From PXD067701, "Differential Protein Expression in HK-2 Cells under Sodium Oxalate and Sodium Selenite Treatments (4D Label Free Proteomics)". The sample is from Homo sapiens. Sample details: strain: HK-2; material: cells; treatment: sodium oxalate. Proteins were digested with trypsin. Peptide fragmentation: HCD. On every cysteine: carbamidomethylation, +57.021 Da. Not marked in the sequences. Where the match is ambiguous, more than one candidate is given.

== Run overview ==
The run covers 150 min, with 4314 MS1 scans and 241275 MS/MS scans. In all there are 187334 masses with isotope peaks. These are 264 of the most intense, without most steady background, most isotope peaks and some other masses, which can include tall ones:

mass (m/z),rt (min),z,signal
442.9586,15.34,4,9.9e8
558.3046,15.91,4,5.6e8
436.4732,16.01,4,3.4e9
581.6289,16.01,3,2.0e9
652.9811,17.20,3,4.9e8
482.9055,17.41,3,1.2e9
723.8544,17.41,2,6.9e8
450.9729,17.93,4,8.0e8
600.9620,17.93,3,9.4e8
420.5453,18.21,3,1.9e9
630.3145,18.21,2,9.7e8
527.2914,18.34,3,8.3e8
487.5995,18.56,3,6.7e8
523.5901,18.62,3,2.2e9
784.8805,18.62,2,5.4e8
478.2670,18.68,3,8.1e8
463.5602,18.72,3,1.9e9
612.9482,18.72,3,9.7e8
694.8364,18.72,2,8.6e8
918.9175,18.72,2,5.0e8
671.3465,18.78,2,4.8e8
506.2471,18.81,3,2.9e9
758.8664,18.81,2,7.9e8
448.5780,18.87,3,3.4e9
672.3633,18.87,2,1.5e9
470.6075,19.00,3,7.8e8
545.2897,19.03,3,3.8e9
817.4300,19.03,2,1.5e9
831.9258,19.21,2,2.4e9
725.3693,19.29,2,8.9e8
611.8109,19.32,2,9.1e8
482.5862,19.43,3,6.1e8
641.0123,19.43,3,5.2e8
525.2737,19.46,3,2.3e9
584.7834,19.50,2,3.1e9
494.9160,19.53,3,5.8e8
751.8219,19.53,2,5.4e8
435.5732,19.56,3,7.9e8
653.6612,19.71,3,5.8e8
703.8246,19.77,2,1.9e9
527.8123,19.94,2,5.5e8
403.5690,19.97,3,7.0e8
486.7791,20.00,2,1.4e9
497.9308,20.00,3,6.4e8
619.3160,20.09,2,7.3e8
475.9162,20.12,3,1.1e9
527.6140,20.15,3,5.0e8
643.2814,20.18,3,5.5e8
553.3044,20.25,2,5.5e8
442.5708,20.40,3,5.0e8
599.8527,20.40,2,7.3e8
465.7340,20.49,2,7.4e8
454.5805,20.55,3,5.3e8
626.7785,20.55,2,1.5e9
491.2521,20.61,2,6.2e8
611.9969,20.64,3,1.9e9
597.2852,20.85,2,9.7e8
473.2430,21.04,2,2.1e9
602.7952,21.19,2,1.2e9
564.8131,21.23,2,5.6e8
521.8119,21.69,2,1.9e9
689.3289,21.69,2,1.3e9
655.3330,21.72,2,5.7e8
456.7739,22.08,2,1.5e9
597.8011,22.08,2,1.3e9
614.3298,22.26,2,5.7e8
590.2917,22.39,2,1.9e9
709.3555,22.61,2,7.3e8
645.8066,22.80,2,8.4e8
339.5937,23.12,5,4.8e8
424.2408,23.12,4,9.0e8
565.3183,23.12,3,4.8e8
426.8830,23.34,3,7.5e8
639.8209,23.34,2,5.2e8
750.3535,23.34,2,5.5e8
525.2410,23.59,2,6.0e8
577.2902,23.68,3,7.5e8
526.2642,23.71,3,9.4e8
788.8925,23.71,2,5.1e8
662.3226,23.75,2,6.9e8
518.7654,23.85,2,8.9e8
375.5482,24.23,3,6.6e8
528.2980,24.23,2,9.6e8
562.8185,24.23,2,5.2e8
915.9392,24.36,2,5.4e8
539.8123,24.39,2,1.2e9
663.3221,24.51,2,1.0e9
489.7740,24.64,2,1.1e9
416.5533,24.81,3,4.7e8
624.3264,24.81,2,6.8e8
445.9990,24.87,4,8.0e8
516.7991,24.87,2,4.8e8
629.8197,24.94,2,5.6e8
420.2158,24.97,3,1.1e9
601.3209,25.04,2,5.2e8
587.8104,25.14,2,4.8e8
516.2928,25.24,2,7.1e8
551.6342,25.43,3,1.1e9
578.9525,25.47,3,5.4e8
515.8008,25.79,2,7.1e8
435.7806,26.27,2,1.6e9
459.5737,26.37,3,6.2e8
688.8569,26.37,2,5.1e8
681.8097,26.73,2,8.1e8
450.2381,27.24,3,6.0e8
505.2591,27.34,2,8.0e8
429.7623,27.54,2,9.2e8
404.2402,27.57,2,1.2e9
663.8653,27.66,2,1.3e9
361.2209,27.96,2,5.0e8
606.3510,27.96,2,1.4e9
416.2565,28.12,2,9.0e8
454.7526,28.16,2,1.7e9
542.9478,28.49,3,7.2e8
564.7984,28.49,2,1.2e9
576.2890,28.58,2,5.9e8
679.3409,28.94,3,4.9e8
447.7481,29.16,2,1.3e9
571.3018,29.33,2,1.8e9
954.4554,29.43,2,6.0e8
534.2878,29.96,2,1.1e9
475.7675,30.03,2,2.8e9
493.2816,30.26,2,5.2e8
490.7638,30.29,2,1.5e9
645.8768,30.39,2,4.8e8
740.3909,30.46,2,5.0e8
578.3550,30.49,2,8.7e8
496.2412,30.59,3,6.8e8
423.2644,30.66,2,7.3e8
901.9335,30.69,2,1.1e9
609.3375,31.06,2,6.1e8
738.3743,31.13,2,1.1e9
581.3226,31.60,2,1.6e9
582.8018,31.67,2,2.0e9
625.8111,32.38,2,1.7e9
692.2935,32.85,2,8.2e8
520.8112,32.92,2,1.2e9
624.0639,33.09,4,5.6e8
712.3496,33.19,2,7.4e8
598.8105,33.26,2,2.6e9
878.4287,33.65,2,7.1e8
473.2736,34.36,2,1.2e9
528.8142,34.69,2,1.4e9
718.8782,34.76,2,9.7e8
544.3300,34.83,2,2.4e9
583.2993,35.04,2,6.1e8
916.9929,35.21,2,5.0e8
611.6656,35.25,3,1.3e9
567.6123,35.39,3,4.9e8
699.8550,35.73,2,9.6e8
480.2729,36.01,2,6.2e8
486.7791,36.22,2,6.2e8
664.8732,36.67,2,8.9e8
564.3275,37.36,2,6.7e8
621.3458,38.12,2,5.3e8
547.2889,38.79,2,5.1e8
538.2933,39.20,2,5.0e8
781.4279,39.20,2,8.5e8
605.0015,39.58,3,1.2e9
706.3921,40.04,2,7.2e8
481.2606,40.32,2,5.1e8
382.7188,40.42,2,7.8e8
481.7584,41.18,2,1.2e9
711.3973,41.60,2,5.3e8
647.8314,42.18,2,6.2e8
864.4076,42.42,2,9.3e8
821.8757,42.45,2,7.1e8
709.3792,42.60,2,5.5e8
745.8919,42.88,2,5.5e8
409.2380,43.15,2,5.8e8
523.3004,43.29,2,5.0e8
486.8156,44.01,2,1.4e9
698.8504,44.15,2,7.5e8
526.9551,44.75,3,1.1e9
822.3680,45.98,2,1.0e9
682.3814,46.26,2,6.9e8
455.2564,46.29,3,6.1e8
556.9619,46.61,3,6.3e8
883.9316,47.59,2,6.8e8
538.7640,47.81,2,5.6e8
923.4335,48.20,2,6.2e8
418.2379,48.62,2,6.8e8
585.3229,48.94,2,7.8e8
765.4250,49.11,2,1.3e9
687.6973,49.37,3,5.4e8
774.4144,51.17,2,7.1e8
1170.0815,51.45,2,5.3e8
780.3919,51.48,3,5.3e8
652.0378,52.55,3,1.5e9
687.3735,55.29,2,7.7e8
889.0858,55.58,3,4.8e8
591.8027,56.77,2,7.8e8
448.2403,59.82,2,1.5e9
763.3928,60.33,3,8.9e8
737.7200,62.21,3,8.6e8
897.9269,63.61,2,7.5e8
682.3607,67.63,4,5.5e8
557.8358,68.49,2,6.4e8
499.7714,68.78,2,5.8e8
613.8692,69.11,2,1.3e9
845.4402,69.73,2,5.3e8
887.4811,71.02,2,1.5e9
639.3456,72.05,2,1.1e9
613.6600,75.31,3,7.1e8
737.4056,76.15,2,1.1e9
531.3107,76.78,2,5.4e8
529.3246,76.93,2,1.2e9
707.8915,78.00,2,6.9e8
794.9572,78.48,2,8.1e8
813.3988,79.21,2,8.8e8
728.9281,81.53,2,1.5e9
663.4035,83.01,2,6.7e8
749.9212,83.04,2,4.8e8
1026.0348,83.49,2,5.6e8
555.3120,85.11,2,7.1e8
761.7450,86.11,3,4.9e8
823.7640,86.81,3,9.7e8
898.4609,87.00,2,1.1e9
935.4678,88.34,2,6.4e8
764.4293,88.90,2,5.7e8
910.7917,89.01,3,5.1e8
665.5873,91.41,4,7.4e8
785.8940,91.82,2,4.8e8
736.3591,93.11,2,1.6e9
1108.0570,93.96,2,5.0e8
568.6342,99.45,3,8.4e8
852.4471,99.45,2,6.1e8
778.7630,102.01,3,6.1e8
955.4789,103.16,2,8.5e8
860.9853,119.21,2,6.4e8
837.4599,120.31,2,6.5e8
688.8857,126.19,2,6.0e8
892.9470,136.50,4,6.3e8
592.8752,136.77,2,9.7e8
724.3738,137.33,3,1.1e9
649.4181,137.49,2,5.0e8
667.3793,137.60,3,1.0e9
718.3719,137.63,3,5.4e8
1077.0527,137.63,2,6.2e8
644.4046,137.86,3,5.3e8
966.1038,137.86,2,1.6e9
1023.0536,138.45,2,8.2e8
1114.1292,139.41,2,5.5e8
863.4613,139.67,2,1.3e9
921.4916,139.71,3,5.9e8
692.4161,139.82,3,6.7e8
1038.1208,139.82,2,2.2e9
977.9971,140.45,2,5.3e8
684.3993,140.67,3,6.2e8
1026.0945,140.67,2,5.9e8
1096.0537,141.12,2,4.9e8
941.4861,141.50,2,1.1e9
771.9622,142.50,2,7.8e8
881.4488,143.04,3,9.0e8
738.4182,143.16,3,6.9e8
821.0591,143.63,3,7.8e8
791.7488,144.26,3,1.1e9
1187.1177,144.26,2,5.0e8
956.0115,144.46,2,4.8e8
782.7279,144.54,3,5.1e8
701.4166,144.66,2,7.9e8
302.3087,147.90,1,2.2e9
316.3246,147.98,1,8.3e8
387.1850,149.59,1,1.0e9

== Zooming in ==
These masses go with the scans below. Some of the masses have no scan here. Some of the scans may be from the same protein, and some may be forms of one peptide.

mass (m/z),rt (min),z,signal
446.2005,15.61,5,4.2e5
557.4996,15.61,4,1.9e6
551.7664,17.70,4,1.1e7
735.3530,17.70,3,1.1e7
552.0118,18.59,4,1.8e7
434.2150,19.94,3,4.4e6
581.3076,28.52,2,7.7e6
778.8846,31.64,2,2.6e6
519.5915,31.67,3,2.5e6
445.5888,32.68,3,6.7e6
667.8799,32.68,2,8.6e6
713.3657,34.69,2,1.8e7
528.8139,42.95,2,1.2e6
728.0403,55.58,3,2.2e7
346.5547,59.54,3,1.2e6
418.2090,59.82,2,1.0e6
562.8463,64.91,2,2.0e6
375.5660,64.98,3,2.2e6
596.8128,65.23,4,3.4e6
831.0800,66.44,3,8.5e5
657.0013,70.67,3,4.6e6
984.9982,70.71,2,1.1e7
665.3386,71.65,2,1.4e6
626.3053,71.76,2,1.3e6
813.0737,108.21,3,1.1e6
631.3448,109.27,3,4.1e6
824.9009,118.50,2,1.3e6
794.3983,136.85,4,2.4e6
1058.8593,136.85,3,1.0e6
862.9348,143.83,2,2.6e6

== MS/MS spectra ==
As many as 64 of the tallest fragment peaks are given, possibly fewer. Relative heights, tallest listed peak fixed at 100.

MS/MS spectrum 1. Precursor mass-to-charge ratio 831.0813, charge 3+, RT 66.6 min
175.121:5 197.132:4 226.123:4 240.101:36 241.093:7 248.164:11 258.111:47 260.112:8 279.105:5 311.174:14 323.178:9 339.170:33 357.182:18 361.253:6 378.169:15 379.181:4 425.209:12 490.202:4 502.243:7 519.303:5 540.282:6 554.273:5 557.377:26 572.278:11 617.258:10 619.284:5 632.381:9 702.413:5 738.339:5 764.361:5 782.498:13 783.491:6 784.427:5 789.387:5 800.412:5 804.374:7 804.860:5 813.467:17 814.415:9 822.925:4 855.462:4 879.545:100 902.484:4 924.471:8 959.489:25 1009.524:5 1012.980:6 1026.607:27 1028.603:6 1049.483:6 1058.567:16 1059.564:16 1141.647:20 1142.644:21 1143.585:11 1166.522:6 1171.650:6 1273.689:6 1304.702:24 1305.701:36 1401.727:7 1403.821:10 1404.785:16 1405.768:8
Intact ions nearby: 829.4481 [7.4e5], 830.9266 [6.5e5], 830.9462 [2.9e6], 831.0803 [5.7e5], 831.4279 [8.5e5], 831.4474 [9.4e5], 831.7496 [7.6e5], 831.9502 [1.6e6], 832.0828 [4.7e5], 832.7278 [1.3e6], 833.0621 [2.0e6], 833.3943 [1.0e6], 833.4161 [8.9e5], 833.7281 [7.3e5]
Peak identities:
mz,ion
175.121,y1
572.278,y10++
784.427,y7
855.462,y8
924.471,y18++
1009.524,y20++
Candidate peptides:
  EDQTGLSGGVASFVCQATGEPKPR, probability 55%

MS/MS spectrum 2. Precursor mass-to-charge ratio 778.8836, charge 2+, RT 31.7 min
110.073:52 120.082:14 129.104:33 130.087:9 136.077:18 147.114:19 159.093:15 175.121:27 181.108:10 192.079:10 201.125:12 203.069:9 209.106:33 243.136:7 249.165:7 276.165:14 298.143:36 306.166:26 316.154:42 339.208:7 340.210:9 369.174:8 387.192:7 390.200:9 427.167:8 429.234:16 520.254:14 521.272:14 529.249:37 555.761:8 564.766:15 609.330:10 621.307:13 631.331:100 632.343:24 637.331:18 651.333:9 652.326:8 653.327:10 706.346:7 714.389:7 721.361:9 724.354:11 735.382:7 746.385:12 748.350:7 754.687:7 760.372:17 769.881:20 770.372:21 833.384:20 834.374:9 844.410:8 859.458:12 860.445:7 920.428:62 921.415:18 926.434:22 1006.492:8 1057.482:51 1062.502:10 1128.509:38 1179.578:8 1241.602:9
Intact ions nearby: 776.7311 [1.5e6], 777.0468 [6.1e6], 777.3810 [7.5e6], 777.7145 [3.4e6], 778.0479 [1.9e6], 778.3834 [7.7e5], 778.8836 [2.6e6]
Peak identities:
mz,ion
110.073,imm. H
175.121,y1
201.125,internal SL
203.069,b2
209.106,internal AH
298.143,b3-H2O
306.166,y2
316.154,b3
429.234,b4
529.249,y9++
555.761,y10-H2O++
564.766,y10++
621.307,y11++
631.331,y5
637.331,b6
706.346,b7-H2O
721.361,y13++
724.354,b7
769.881,parent-H2O++
770.372,parent-NH3++
833.384,y7
920.428,y8
926.434,b9
1057.482,y9
1128.509,y10
1241.602,y11
Candidate peptides:
  DSLLAHSSDPVEMR, probability 99%

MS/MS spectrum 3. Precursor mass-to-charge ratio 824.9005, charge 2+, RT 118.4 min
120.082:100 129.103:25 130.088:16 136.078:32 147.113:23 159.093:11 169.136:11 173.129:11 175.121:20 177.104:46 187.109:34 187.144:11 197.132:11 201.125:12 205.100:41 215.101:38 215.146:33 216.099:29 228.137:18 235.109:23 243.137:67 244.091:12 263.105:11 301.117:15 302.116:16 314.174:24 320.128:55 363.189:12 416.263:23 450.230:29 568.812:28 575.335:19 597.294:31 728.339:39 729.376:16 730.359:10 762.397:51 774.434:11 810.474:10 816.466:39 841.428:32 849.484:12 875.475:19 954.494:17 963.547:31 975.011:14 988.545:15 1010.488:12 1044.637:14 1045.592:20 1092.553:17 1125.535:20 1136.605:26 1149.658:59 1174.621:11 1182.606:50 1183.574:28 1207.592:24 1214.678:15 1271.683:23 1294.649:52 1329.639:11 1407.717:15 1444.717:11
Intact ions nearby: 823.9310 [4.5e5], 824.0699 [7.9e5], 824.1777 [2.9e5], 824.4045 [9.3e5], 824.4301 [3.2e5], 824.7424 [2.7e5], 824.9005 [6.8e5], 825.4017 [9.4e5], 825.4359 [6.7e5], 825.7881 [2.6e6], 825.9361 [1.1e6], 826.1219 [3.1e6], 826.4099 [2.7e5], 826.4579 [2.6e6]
Peak identities:
mz,ion
120.082,imm. F
129.103,y1-H2O
130.088,y1-NH3
147.113,y1
177.104,a2
205.100,b2
302.116,b3-H2O
320.128,b3
363.189,y3
450.230,y4
597.294,y5
728.339,y6
841.428,y7
954.494,y8
1182.606,y11
1329.639,y12
1444.717,y13
Candidate peptides:
  GFDFGGNIIMFSTDK, probability 99%

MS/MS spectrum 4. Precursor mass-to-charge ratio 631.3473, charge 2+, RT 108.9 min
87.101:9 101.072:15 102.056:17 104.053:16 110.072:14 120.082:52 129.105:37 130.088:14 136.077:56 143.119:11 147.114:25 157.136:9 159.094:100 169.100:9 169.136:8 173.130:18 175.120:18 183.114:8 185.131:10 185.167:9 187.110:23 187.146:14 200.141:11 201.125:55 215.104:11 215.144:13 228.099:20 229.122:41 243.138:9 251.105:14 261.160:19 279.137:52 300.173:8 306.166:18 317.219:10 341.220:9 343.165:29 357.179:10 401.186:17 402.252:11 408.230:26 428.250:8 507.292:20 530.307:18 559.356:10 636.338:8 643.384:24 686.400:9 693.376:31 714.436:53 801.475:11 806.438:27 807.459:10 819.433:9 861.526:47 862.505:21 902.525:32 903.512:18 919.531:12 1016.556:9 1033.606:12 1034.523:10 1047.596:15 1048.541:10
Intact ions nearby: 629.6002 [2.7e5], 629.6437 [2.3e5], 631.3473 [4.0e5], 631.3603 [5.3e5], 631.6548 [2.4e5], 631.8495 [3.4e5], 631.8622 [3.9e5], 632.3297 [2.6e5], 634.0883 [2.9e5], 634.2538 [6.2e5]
Peak identities:
mz,ion
101.072,imm. Q
120.082,imm. F
159.094,imm. W
175.120,y1
187.110,a2
215.104,b2
401.186,b3
402.252,y3
530.307,y4
643.384,y5
714.436,y6
Candidate peptides:
  DVWFALQLNR, probability 95%

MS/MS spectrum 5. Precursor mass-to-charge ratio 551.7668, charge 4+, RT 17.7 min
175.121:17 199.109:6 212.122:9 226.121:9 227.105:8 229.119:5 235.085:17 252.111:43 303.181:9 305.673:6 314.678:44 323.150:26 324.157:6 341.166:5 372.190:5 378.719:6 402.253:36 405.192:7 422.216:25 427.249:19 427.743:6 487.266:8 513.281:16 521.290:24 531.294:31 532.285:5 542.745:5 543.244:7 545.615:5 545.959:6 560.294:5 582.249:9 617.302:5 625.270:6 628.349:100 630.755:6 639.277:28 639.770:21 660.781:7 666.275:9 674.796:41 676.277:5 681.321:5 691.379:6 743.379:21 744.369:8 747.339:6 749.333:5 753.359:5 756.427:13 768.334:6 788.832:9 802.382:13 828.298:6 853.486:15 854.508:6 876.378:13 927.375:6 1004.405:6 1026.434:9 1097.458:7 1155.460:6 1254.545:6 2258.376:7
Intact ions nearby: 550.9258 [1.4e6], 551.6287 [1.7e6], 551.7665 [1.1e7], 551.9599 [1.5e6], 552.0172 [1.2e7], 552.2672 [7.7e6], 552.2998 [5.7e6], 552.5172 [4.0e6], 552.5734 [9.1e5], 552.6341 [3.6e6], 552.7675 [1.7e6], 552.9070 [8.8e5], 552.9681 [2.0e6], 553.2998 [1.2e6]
Peak identities:
mz,ion
175.121,y1
199.109,internal PE-CO
227.105,internal PE
229.119,internal ID
235.085,b2-NH3
252.111,b2
303.181,y2
305.673,y5-H2O++
314.678,y5++
323.150,b3
341.166,b6++
372.190,y6++
402.253,y3
405.192,b7++
422.216,b4
513.281,y4-H2O
521.290,b5
531.294,y4
582.249,b10++
628.349,y5
630.755,b11-NH3++
639.277,b11++
666.275,b12-NH3++
674.796,b12++
681.321,b6
743.379,y6
753.359,y13-H2O++
788.832,b14++
1026.434,b9
Candidate peptides:
  NHAVVCQGCHNAIDPEVQR, probability 99%

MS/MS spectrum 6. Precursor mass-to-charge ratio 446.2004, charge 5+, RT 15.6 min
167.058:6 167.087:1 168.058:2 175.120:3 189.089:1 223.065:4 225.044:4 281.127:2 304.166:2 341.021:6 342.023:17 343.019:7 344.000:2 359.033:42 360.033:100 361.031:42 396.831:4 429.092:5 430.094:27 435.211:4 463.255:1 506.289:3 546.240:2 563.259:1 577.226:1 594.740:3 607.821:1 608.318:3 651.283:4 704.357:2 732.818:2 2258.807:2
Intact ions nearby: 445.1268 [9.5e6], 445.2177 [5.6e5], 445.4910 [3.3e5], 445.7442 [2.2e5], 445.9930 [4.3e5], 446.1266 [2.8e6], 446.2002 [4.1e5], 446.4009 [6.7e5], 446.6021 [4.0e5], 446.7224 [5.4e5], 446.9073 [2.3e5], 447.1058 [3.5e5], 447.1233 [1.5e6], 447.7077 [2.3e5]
Peak identities:
mz,ion
175.120,y1
304.166,y2
396.831,b9+++
435.211,y3
546.240,y4-NH3
563.259,y4
594.740,b9++
651.283,b10++
732.818,b11++
Candidate peptides:
  HQHM(ox)HDRDDLYAEQMER, probability 90%

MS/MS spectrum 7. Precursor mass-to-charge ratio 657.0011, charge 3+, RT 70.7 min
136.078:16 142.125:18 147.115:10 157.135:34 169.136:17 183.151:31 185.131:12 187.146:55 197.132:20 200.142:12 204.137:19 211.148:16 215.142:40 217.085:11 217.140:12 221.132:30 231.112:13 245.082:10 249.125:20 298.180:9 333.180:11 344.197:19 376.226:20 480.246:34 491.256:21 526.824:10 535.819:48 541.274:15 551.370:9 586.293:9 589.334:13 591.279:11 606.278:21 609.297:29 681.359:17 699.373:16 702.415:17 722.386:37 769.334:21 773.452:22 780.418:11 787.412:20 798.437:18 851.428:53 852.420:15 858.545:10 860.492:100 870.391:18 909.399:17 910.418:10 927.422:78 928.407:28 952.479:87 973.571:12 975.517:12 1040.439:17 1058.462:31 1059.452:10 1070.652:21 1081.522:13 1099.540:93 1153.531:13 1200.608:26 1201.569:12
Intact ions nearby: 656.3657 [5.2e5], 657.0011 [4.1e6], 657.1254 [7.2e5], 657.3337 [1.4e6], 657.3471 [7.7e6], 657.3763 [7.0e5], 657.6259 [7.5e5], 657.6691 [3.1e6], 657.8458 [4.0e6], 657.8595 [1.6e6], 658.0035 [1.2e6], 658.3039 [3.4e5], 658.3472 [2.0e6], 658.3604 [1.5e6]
Peak identities:
mz,ion
136.078,imm. Y
147.115,y1
157.135,a2
185.131,b2
376.226,y4
491.256,y5
586.293,b6
606.278,y6
681.359,b7-H2O
699.373,b7
769.334,y7
780.418,b8-H2O
798.437,b8
870.391,y8
909.399,y9-H2O
927.422,y9
1040.439,y10-H2O
1058.462,y10
1153.531,y11-H2O
1200.608,b12
Candidate peptides:
  AIQDGTIVLMGTYDDGATK, probability 99%

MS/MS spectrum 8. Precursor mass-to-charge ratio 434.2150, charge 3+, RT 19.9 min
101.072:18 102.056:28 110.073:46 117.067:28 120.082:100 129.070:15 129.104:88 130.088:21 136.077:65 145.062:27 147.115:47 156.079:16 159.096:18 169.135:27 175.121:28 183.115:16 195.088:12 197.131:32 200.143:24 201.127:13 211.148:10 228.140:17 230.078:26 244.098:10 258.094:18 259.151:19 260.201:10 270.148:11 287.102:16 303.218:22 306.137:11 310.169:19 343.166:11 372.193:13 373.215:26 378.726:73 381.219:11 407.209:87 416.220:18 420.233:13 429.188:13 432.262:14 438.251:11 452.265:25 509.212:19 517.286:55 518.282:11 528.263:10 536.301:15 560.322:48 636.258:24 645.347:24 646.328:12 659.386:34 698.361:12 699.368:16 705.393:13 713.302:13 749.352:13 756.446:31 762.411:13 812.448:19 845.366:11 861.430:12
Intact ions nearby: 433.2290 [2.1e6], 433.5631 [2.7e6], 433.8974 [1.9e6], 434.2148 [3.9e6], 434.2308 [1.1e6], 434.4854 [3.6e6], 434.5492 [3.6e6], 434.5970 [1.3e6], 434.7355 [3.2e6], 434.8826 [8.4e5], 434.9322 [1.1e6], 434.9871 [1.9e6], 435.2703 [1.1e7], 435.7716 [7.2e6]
Peak identities:
mz,ion
101.072,imm. Q
102.056,imm. E
110.073,imm. H
120.082,imm. F
129.104,y1-H2O
130.088,y1-NH3
147.115,y1
195.088,b2
259.151,y4++
260.201,y2
420.233,y3
509.212,b5
517.286,y4
645.347,y6
713.302,b7
Candidate peptides:
  GHEQGFGAPCLK, probability 99%

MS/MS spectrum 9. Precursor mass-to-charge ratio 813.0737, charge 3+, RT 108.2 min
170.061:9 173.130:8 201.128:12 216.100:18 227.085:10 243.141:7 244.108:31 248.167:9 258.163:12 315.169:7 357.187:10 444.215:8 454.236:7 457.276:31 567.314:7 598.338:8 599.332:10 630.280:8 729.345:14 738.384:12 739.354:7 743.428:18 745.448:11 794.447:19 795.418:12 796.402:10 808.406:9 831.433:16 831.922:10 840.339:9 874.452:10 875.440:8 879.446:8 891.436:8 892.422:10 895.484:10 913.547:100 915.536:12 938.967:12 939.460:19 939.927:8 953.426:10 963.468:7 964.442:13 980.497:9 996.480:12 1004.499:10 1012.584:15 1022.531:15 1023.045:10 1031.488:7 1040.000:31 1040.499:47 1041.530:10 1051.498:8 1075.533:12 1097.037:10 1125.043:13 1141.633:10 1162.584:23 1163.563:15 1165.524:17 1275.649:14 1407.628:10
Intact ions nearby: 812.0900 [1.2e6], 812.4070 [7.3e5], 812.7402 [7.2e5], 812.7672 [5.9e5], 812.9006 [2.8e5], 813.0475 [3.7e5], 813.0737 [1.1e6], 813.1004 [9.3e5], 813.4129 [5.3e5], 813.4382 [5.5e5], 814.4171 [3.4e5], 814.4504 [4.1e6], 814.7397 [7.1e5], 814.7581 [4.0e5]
Peak identities:
mz,ion
963.468,y8
996.480,y18-NH3++
1040.499,b10
1163.563,y10
Candidate peptides:
  DPSEEAAVLQYASLVGQKCSER, probability 45%
  ISGADINSICQESGM(ox)LAVRENR selected as M+1, probability 15%
More than one sequence is compatible with the scan.

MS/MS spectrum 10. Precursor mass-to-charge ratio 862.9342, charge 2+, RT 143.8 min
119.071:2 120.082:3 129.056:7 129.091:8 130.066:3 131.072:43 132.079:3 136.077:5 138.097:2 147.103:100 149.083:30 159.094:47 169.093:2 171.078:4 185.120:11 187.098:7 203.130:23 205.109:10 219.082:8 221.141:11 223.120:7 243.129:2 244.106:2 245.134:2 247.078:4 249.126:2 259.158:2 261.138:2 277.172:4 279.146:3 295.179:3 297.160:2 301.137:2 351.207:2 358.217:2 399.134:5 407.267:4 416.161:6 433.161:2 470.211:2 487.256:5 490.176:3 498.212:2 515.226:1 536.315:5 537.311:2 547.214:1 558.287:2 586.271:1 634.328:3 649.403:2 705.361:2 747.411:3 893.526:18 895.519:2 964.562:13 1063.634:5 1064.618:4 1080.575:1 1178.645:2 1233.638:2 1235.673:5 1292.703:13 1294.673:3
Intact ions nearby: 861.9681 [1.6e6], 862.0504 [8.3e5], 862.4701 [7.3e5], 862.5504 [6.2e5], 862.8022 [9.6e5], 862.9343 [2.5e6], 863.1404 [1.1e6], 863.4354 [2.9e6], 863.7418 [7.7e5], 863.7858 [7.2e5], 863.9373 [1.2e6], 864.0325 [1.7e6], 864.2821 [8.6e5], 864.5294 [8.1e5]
Peak identities:
mz,ion
120.082,imm. F
159.094,imm. W
219.082,a2
247.078,b2
358.217,internal PFI
407.267,y3
416.161,internal WGGD
433.161,b3
490.176,b4
536.315,y4
634.328,internal PFIEF
649.403,y5
747.411,internal PFIEFL
893.526,y7
964.562,y8
1063.634,y9
1178.645,y10
1235.673,y11
1292.703,y12
Candidate peptides:
  DMWGGDVAPFIEFLK, probability 99%

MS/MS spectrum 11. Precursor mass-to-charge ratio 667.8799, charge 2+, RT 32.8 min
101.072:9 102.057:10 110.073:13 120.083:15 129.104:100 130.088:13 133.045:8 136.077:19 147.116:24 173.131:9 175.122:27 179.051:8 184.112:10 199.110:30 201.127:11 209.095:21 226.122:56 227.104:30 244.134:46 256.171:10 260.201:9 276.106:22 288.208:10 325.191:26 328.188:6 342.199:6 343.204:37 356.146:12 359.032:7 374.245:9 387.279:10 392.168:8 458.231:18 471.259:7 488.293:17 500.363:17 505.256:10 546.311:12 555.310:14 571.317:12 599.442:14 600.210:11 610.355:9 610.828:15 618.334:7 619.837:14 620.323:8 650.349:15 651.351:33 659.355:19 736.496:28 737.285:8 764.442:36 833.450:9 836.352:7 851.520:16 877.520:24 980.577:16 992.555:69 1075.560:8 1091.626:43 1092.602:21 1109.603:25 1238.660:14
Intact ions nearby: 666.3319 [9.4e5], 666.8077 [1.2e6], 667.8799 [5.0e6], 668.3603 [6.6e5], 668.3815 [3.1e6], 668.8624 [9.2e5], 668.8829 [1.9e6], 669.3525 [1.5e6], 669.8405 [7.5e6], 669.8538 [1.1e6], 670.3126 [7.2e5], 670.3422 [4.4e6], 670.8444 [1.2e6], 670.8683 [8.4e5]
Peak identities:
mz,ion
129.104,y1-H2O
130.088,y1-NH3
136.077,imm. Y
147.116,y1
226.122,b2-H2O
227.104,b2-NH3
244.134,b2
260.201,y2
325.191,b3-H2O
343.204,b3
374.245,y3
458.231,b4
471.259,y4-NH3
488.293,y4
546.311,y9++
571.317,b5
651.351,y5
764.442,y6
877.520,y7
992.555,y8
1075.560,b9
1091.626,y9
Candidate peptides:
  DKVDILYNNIK, probability 99%

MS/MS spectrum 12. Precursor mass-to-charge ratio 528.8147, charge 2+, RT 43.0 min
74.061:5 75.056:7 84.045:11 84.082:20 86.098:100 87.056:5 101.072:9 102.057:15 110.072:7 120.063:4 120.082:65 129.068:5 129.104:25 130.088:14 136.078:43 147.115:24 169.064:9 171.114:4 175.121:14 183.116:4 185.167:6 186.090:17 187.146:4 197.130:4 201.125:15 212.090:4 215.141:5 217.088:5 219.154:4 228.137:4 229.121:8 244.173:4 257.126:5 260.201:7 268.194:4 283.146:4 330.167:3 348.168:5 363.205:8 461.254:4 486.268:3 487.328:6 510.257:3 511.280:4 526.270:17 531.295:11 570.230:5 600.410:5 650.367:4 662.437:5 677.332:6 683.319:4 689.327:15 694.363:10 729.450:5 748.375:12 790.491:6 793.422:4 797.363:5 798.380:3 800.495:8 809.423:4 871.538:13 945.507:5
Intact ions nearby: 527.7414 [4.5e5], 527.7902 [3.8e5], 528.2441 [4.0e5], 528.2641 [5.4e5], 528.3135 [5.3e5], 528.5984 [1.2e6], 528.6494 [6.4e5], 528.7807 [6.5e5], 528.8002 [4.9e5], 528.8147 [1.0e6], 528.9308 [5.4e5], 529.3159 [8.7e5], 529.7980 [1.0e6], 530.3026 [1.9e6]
Peak identities:
mz,ion
84.045,imm. E-H2O
84.082,imm. K-NH3
86.098,imm. L/I
101.072,imm. Q
102.057,imm. E
129.104,y1-H2O
130.088,y1-NH3
147.115,y1
169.064,b2-NH3
186.090,b2
228.137,internal LGG
257.126,b3
260.201,y2
487.328,y5
600.410,y6
729.450,y7
800.495,y8
871.538,y9
Candidate peptides:
  GQAAELGGLLK, probability 99%

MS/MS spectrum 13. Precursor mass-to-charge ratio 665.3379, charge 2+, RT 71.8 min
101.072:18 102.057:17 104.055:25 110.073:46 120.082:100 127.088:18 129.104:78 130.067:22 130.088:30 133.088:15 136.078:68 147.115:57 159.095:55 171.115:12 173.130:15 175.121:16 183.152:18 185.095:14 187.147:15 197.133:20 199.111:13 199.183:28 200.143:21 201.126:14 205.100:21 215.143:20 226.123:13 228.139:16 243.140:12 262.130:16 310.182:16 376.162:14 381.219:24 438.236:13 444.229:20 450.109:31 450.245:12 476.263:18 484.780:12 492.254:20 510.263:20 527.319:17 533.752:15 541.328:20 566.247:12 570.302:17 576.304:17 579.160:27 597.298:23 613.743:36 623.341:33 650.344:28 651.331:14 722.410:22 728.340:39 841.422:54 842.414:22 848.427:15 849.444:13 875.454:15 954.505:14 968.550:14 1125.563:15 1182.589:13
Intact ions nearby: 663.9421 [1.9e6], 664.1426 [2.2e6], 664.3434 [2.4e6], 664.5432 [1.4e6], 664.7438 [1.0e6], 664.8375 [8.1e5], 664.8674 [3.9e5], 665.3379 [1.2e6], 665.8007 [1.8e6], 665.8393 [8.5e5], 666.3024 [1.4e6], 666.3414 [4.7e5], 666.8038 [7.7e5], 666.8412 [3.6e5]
Relative to scan 3, the neutral mass is about 319.13 Da lighter. Recurring here: scan 3's y1, y5, y6, y7, y8 and y11.
Peak identities:
mz,ion
104.055,imm. M
120.082,imm. F
129.104,y1-H2O
130.088,y1-NH3
147.115,y1
205.100,b2
376.162,b4
597.298,y5
728.340,y6
841.422,y7
954.505,y8
1125.563,y10
1182.589,y11
Candidate peptides:
  FGGNIIMFSTDK, probability 98%

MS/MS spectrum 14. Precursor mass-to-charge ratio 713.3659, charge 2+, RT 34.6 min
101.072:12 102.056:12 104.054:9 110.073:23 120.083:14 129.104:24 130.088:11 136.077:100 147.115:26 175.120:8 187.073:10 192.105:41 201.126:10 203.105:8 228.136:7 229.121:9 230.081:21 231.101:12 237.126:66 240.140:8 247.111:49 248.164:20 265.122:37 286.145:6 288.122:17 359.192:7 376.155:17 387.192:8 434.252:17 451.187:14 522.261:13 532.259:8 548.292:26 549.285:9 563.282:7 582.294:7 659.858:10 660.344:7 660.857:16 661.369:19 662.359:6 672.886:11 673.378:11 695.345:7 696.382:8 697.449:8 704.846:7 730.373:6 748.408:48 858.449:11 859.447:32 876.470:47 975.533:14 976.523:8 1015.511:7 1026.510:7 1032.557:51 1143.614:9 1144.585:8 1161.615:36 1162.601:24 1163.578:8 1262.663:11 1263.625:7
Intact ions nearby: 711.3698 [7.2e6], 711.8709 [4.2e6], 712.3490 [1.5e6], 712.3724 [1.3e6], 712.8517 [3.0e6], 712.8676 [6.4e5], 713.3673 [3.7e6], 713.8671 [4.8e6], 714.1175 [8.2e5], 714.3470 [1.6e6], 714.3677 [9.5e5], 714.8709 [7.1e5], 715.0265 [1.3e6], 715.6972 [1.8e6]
Peak identities:
mz,ion
101.072,imm. Q
102.056,imm. E
129.104,y1-H2O
130.088,y1-NH3
136.077,imm. Y
147.115,y1
187.073,internal EG
201.126,internal SL
203.105,internal TE-CO
228.136,internal VQ
231.101,internal TE
237.126,a2
247.111,b2-H2O
248.164,y2
265.122,b2
286.145,internal EGV
288.122,internal TEG
376.155,b3-H2O
387.192,internal TEGV
451.187,b4
548.292,y4
661.369,y5
704.846,parent-NH3++
748.408,y6
858.449,y7-H2O
859.447,y7-NH3
876.470,y7
975.533,y8
1032.557,y9
1144.585,y10-NH3
1161.615,y10
1262.663,y11
Candidate peptides:
  YTEGVQSLNWTK, probability 99%

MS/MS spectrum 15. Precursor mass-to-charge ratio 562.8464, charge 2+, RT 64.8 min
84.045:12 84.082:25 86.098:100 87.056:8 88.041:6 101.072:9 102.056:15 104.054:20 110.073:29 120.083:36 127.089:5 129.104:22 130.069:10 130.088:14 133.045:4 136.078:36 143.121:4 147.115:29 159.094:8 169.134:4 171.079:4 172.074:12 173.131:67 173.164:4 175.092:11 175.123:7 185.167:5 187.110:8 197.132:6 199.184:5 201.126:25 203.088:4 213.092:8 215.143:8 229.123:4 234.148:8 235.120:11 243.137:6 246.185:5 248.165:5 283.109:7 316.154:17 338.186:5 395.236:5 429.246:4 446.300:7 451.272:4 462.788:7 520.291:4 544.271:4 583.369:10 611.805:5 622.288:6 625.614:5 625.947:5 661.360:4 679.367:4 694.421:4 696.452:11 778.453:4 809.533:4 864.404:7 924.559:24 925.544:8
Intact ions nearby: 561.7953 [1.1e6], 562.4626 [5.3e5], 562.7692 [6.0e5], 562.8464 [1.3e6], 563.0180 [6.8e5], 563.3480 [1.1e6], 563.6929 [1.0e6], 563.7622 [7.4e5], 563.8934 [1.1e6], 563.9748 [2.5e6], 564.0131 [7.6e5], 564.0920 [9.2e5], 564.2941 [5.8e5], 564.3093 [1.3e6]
Peak identities:
mz,ion
84.082,imm. K-NH3
86.098,imm. L/I
88.041,imm. D
110.073,imm. H
129.104,y1-H2O
130.088,y1-NH3
147.115,y1
173.131,a2
201.126,b2
229.123,internal ID
246.185,y2
316.154,b3
338.186,internal LHS
429.246,b4
446.300,y4
451.272,internal ILHS
462.788,y8++
583.369,y5
661.360,b6-H2O
696.452,y6
809.533,y7
924.559,y8
Candidate peptides:
  SIDILHSIVK, probability 99%

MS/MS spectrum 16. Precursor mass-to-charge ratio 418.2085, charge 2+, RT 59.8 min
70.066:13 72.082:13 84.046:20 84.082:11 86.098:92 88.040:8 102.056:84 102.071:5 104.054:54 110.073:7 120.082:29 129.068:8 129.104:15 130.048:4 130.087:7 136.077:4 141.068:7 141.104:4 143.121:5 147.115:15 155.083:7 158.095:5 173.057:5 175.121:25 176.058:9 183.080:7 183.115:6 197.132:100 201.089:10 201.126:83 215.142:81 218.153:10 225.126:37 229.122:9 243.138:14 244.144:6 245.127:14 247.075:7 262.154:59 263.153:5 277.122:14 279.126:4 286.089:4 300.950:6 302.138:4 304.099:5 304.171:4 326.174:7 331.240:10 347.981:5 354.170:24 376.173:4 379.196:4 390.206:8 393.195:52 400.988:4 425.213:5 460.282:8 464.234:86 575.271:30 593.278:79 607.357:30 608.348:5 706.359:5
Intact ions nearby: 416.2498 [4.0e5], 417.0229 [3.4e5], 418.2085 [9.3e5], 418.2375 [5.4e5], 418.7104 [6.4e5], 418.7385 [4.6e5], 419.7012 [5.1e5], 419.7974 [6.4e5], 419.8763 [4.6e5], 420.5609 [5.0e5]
Peak identities:
mz,ion
84.046,imm. E-H2O
86.098,imm. L/I
102.056,a1
104.054,imm. M
158.095,y1-NH3
175.121,y1
183.080,internal EA-H2O
201.089,internal EA
215.142,a2
225.126,b2-H2O
243.138,b2
244.144,y2-H2O
245.127,y2-NH3
262.154,y2
354.170,b3-H2O
376.173,y3-NH3
393.195,y3
425.213,b4-H2O
464.234,y4
575.271,y5-H2O
593.278,y5
706.359,y6
Candidate peptides:
  ELEAMSR, probability 99%

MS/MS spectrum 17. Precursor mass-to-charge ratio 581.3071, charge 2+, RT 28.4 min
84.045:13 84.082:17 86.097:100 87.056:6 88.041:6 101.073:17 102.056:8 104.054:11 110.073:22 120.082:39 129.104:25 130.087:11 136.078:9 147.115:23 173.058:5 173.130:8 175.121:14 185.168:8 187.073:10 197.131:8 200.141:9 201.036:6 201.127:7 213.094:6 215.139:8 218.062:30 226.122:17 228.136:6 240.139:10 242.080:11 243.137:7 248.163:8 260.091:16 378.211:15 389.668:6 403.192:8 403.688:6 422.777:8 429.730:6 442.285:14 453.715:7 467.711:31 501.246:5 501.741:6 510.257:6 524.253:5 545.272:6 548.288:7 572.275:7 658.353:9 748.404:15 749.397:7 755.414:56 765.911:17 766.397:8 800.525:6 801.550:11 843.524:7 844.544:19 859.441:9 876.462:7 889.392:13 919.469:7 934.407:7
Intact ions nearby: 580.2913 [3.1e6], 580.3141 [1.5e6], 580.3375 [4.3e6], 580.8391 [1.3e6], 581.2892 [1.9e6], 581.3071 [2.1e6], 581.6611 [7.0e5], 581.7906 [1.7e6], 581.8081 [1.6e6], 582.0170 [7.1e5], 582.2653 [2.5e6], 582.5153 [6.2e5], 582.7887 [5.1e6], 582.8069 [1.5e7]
Compared with scan 14, the neutral mass is about 264.12 Da lighter. Recurring here: that scan's y1, y2, y4, y6 and y7. Moved by the same mass: that scan's b4 to 187.073 (b2 here).
Peak identities:
mz,ion
84.045,imm. E-H2O
84.082,imm. K-NH3
86.097,imm. L/I
87.056,imm. N
101.073,imm. Q
102.056,a1
129.104,y1-H2O
130.087,y1-NH3
147.115,y1
187.073,b2
248.163,y2
429.730,y7-H2O++
548.288,y4
748.404,y6
859.441,y7-NH3
876.462,y7
Candidate peptides:
  EGVQSLNWTK, probability 90%

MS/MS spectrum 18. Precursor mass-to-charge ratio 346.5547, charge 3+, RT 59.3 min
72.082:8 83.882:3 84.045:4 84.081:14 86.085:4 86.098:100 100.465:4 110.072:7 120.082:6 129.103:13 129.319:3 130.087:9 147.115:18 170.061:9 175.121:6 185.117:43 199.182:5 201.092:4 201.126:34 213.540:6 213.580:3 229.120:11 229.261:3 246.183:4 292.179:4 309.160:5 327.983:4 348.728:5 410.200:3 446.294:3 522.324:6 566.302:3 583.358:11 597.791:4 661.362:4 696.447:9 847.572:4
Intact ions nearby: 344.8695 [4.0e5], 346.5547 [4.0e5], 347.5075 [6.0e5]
Relative to scan 15, this peptide measures about 87.04 Da lighter. The peaks in common include scan 15's y1, y2, y4, y5 and y6. Shifted by that mass: that scan's b3 to 229.120 (b2 here).
Peak identities:
mz,ion
72.082,imm. V
84.081,imm. K-NH3
86.098,imm. L/I
110.072,imm. H
129.103,y1-H2O
130.087,y1-NH3
147.115,y1
201.126,a2
229.120,b2
246.183,y2
292.179,y5++
348.728,y6++
446.294,y4
583.358,y5
661.362,b6-H2O
696.447,y6
Candidate peptides:
  IDILHSIVK, probability 99%

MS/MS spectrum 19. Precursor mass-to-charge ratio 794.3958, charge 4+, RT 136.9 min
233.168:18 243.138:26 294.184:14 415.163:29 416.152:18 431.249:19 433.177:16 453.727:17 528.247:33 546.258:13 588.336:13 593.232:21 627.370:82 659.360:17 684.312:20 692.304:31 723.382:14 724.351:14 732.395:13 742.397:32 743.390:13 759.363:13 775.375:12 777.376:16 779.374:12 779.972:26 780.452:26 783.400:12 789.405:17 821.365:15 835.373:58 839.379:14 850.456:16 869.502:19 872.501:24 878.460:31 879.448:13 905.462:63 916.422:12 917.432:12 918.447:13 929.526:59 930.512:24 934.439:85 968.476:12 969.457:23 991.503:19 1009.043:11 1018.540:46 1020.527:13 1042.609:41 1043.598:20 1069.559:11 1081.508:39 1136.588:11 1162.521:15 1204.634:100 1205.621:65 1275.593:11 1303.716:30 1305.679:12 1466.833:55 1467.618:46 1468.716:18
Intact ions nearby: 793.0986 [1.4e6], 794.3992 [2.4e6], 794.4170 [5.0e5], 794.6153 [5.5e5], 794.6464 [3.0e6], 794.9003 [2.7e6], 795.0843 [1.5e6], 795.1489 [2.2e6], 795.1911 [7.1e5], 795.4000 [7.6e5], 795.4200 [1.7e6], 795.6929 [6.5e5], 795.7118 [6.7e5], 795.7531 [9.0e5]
Peak identities:
mz,ion
243.138,b2
294.184,y2
431.249,y3
627.370,y5
692.304,internal PHDDQV
742.397,y6
835.373,b7
905.462,y7
916.422,b8-H2O
917.432,b8-H2O M+1
934.439,b8
1018.540,y8
1081.508,b9
1204.634,y9
1303.716,y10
Candidate peptides:
  LEPHDDQVFLDGNEVYVWIYDPVHFK, probability 90%

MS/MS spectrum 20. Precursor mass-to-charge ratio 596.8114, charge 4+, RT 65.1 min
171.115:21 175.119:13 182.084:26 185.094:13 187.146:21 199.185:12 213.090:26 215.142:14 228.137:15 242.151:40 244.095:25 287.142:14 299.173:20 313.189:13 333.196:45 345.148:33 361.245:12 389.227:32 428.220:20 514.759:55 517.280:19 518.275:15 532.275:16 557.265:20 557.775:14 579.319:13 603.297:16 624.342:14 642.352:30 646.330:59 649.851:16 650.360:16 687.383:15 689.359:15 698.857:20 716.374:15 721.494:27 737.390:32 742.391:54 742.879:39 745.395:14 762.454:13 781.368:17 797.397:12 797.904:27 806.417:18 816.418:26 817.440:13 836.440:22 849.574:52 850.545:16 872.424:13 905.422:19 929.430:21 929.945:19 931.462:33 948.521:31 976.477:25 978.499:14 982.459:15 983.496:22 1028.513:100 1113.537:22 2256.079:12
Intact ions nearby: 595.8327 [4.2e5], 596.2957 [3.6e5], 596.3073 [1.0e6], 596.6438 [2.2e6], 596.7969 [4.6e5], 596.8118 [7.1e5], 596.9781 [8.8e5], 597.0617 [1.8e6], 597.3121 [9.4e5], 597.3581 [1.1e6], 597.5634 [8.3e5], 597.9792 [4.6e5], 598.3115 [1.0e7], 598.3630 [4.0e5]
Peak identities:
mz,ion
242.151,b2
313.189,b3
333.196,y2
557.265,y9++
624.342,b6-H2O
642.352,b6
646.330,b18+++
698.857,y12++
742.391,y13++
797.397,y14-H2O++
797.904,y14-NH3++
806.417,y14++
905.422,y7
929.430,y16++
976.477,y8
1113.537,y9
Candidate peptides:
  LQATLDMQSGIIHAAEEKDWK, probability 99%

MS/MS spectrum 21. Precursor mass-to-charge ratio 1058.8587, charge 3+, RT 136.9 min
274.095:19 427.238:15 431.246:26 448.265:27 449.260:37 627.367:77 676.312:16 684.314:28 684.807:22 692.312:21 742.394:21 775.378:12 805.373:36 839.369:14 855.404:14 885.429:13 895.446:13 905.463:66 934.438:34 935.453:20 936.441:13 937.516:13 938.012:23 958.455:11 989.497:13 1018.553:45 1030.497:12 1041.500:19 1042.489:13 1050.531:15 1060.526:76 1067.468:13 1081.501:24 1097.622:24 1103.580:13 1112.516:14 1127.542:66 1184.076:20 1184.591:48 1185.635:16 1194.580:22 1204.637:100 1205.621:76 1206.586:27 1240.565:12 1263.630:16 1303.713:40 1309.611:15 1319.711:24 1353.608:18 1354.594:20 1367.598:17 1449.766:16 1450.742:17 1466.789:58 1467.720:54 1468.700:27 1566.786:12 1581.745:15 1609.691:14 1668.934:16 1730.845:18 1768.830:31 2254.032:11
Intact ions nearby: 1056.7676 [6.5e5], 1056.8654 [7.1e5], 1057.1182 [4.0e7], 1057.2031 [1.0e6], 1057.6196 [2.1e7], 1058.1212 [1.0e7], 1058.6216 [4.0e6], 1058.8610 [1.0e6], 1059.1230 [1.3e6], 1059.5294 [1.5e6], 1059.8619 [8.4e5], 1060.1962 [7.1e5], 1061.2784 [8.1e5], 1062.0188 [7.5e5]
The same neutral mass as scan 19, in a different charge state and at about the same time. Recurring here: scan 19's b9, y3, y5, y6, y7, y8, y9 and y10.
Peak identities:
mz,ion
431.246,y3
627.367,y5
692.312,internal PHDDQV
742.394,y6
805.373,b14++
905.463,y7
934.438,b8
936.441,b16++
1018.553,y8
1081.501,b9
1194.580,b10
1204.637,y9
1303.713,y10
1309.611,b11
1449.766,y11-NH3
1466.789,y11
Candidate peptides:
  LEPHDDQVFLDGNEVYVWIYDPVHFK, probability 90%

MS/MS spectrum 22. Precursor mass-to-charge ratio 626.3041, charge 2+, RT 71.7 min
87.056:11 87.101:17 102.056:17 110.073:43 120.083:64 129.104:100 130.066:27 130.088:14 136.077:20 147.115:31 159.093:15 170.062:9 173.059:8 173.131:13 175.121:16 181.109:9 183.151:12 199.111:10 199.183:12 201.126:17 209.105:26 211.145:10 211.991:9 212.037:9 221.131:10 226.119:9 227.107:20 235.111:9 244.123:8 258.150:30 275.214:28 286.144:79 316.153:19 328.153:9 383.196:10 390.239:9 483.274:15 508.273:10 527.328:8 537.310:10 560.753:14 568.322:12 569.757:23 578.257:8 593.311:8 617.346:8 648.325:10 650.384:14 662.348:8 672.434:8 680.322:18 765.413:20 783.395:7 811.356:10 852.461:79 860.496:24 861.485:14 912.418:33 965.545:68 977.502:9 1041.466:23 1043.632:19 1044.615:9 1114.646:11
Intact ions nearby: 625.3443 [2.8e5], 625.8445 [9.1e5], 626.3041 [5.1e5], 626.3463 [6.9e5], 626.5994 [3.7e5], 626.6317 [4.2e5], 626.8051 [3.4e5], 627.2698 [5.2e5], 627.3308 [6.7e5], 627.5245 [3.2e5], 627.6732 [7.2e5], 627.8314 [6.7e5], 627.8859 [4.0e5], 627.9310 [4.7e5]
Peak identities:
mz,ion
102.056,imm. E
120.083,imm. F
159.093,imm. W
175.121,y1
183.151,a2
211.145,b2
508.273,y3
560.753,y9-H2O++
569.757,y9++
680.322,y5
811.356,y6
912.418,y7
1041.466,y8
Candidate peptides:
  LPETMGDFWR, probability 99%

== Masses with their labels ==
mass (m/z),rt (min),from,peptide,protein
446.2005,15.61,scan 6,HQHM(ox)HDRDDLYAEQMER,SUPT16H
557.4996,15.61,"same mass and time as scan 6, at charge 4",HQHM(ox)HDRDDLYAEQMER,SUPT16H
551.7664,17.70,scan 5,NHAVVCQGCHNAIDPEVQR,TES
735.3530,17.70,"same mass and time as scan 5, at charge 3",NHAVVCQGCHNAIDPEVQR,TES
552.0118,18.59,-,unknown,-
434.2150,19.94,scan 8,GHEQGFGAPCLK,TES
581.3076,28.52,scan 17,EGVQSLNWTK,SUPT16H
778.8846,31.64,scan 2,DSLLAHSSDPVEMR,PTPRF
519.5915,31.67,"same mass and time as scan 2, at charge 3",DSLLAHSSDPVEMR,PTPRF
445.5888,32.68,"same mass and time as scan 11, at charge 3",DKVDILYNNIK,SUPT16H
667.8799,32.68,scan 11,DKVDILYNNIK,SUPT16H
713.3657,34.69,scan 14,YTEGVQSLNWTK,SUPT16H
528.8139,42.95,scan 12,GQAAELGGLLK,PSMD11
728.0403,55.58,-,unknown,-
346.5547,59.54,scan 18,IDILHSIVK,PSMD11
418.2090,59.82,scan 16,ELEAMSR,TMEM258
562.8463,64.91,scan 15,SIDILHSIVK,PSMD11
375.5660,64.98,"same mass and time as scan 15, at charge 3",SIDILHSIVK,PSMD11
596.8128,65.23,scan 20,LQATLDMQSGIIHAAEEKDWK,PSMD11
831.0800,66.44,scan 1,EDQTGLSGGVASFVCQATGEPKPR (uncertain),"PTPRF, if the peptide is right"
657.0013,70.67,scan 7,AIQDGTIVLMGTYDDGATK,FAM3C
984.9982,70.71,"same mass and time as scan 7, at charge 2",AIQDGTIVLMGTYDDGATK,FAM3C
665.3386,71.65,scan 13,FGGNIIMFSTDK,EIF3I
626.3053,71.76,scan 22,LPETMGDFWR,PTPRF
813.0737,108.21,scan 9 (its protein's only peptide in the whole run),DPSEEAAVLQYASLVGQKCSER (only a guess),"ATE1, if the peptide is right (rests on one peptide)"
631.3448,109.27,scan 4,DVWFALQLNR,EHMT2
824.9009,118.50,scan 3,GFDFGGNIIMFSTDK,EIF3I
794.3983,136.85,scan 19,LEPHDDQVFLDGNEVYVWIYDPVHFK,SEC62
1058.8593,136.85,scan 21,LEPHDDQVFLDGNEVYVWIYDPVHFK,SEC62
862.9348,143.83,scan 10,DMWGGDVAPFIEFLK,FAM3C

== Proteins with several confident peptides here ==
- Scans 2 and 22: 2 peptides of Receptor-type tyrosine-protein phosphatase F (PTPRF, P10586). These scans cover residues 1304-1317 and 1427-1436 of its 1907 residues. Scan 1 may belong here too.
- Scans 3 and 13: 2 peptides of Eukaryotic translation initiation factor 3 subunit I (EIF3I, Q13347). These scans cover residues 100-114 of its 325 residues.
- Scans 5 and 8: 2 peptides of Testin (TES, Q9UGI8). These scans cover residues 13-24 and 356-374 of its 421 residues.
- Scans 6, 11, 14 and 17: 4 peptides of FACT complex subunit SPT16 (SUPT16H, Q9Y5B9). These scans cover residues 695-705, 754-770 and 893-904 of its 1047 residues.
- Scans 7 and 10: 2 peptides of Protein FAM3C (FAM3C, Q92520). These scans cover residues 123-156 of its 227 residues.
- Scans 12, 15, 18 and 20: 4 peptides of 26S proteasome non-ATPase regulatory subunit 11 (PSMD11, O00231). These scans cover residues 23-32, 61-71 and 206-226 of its 422 residues.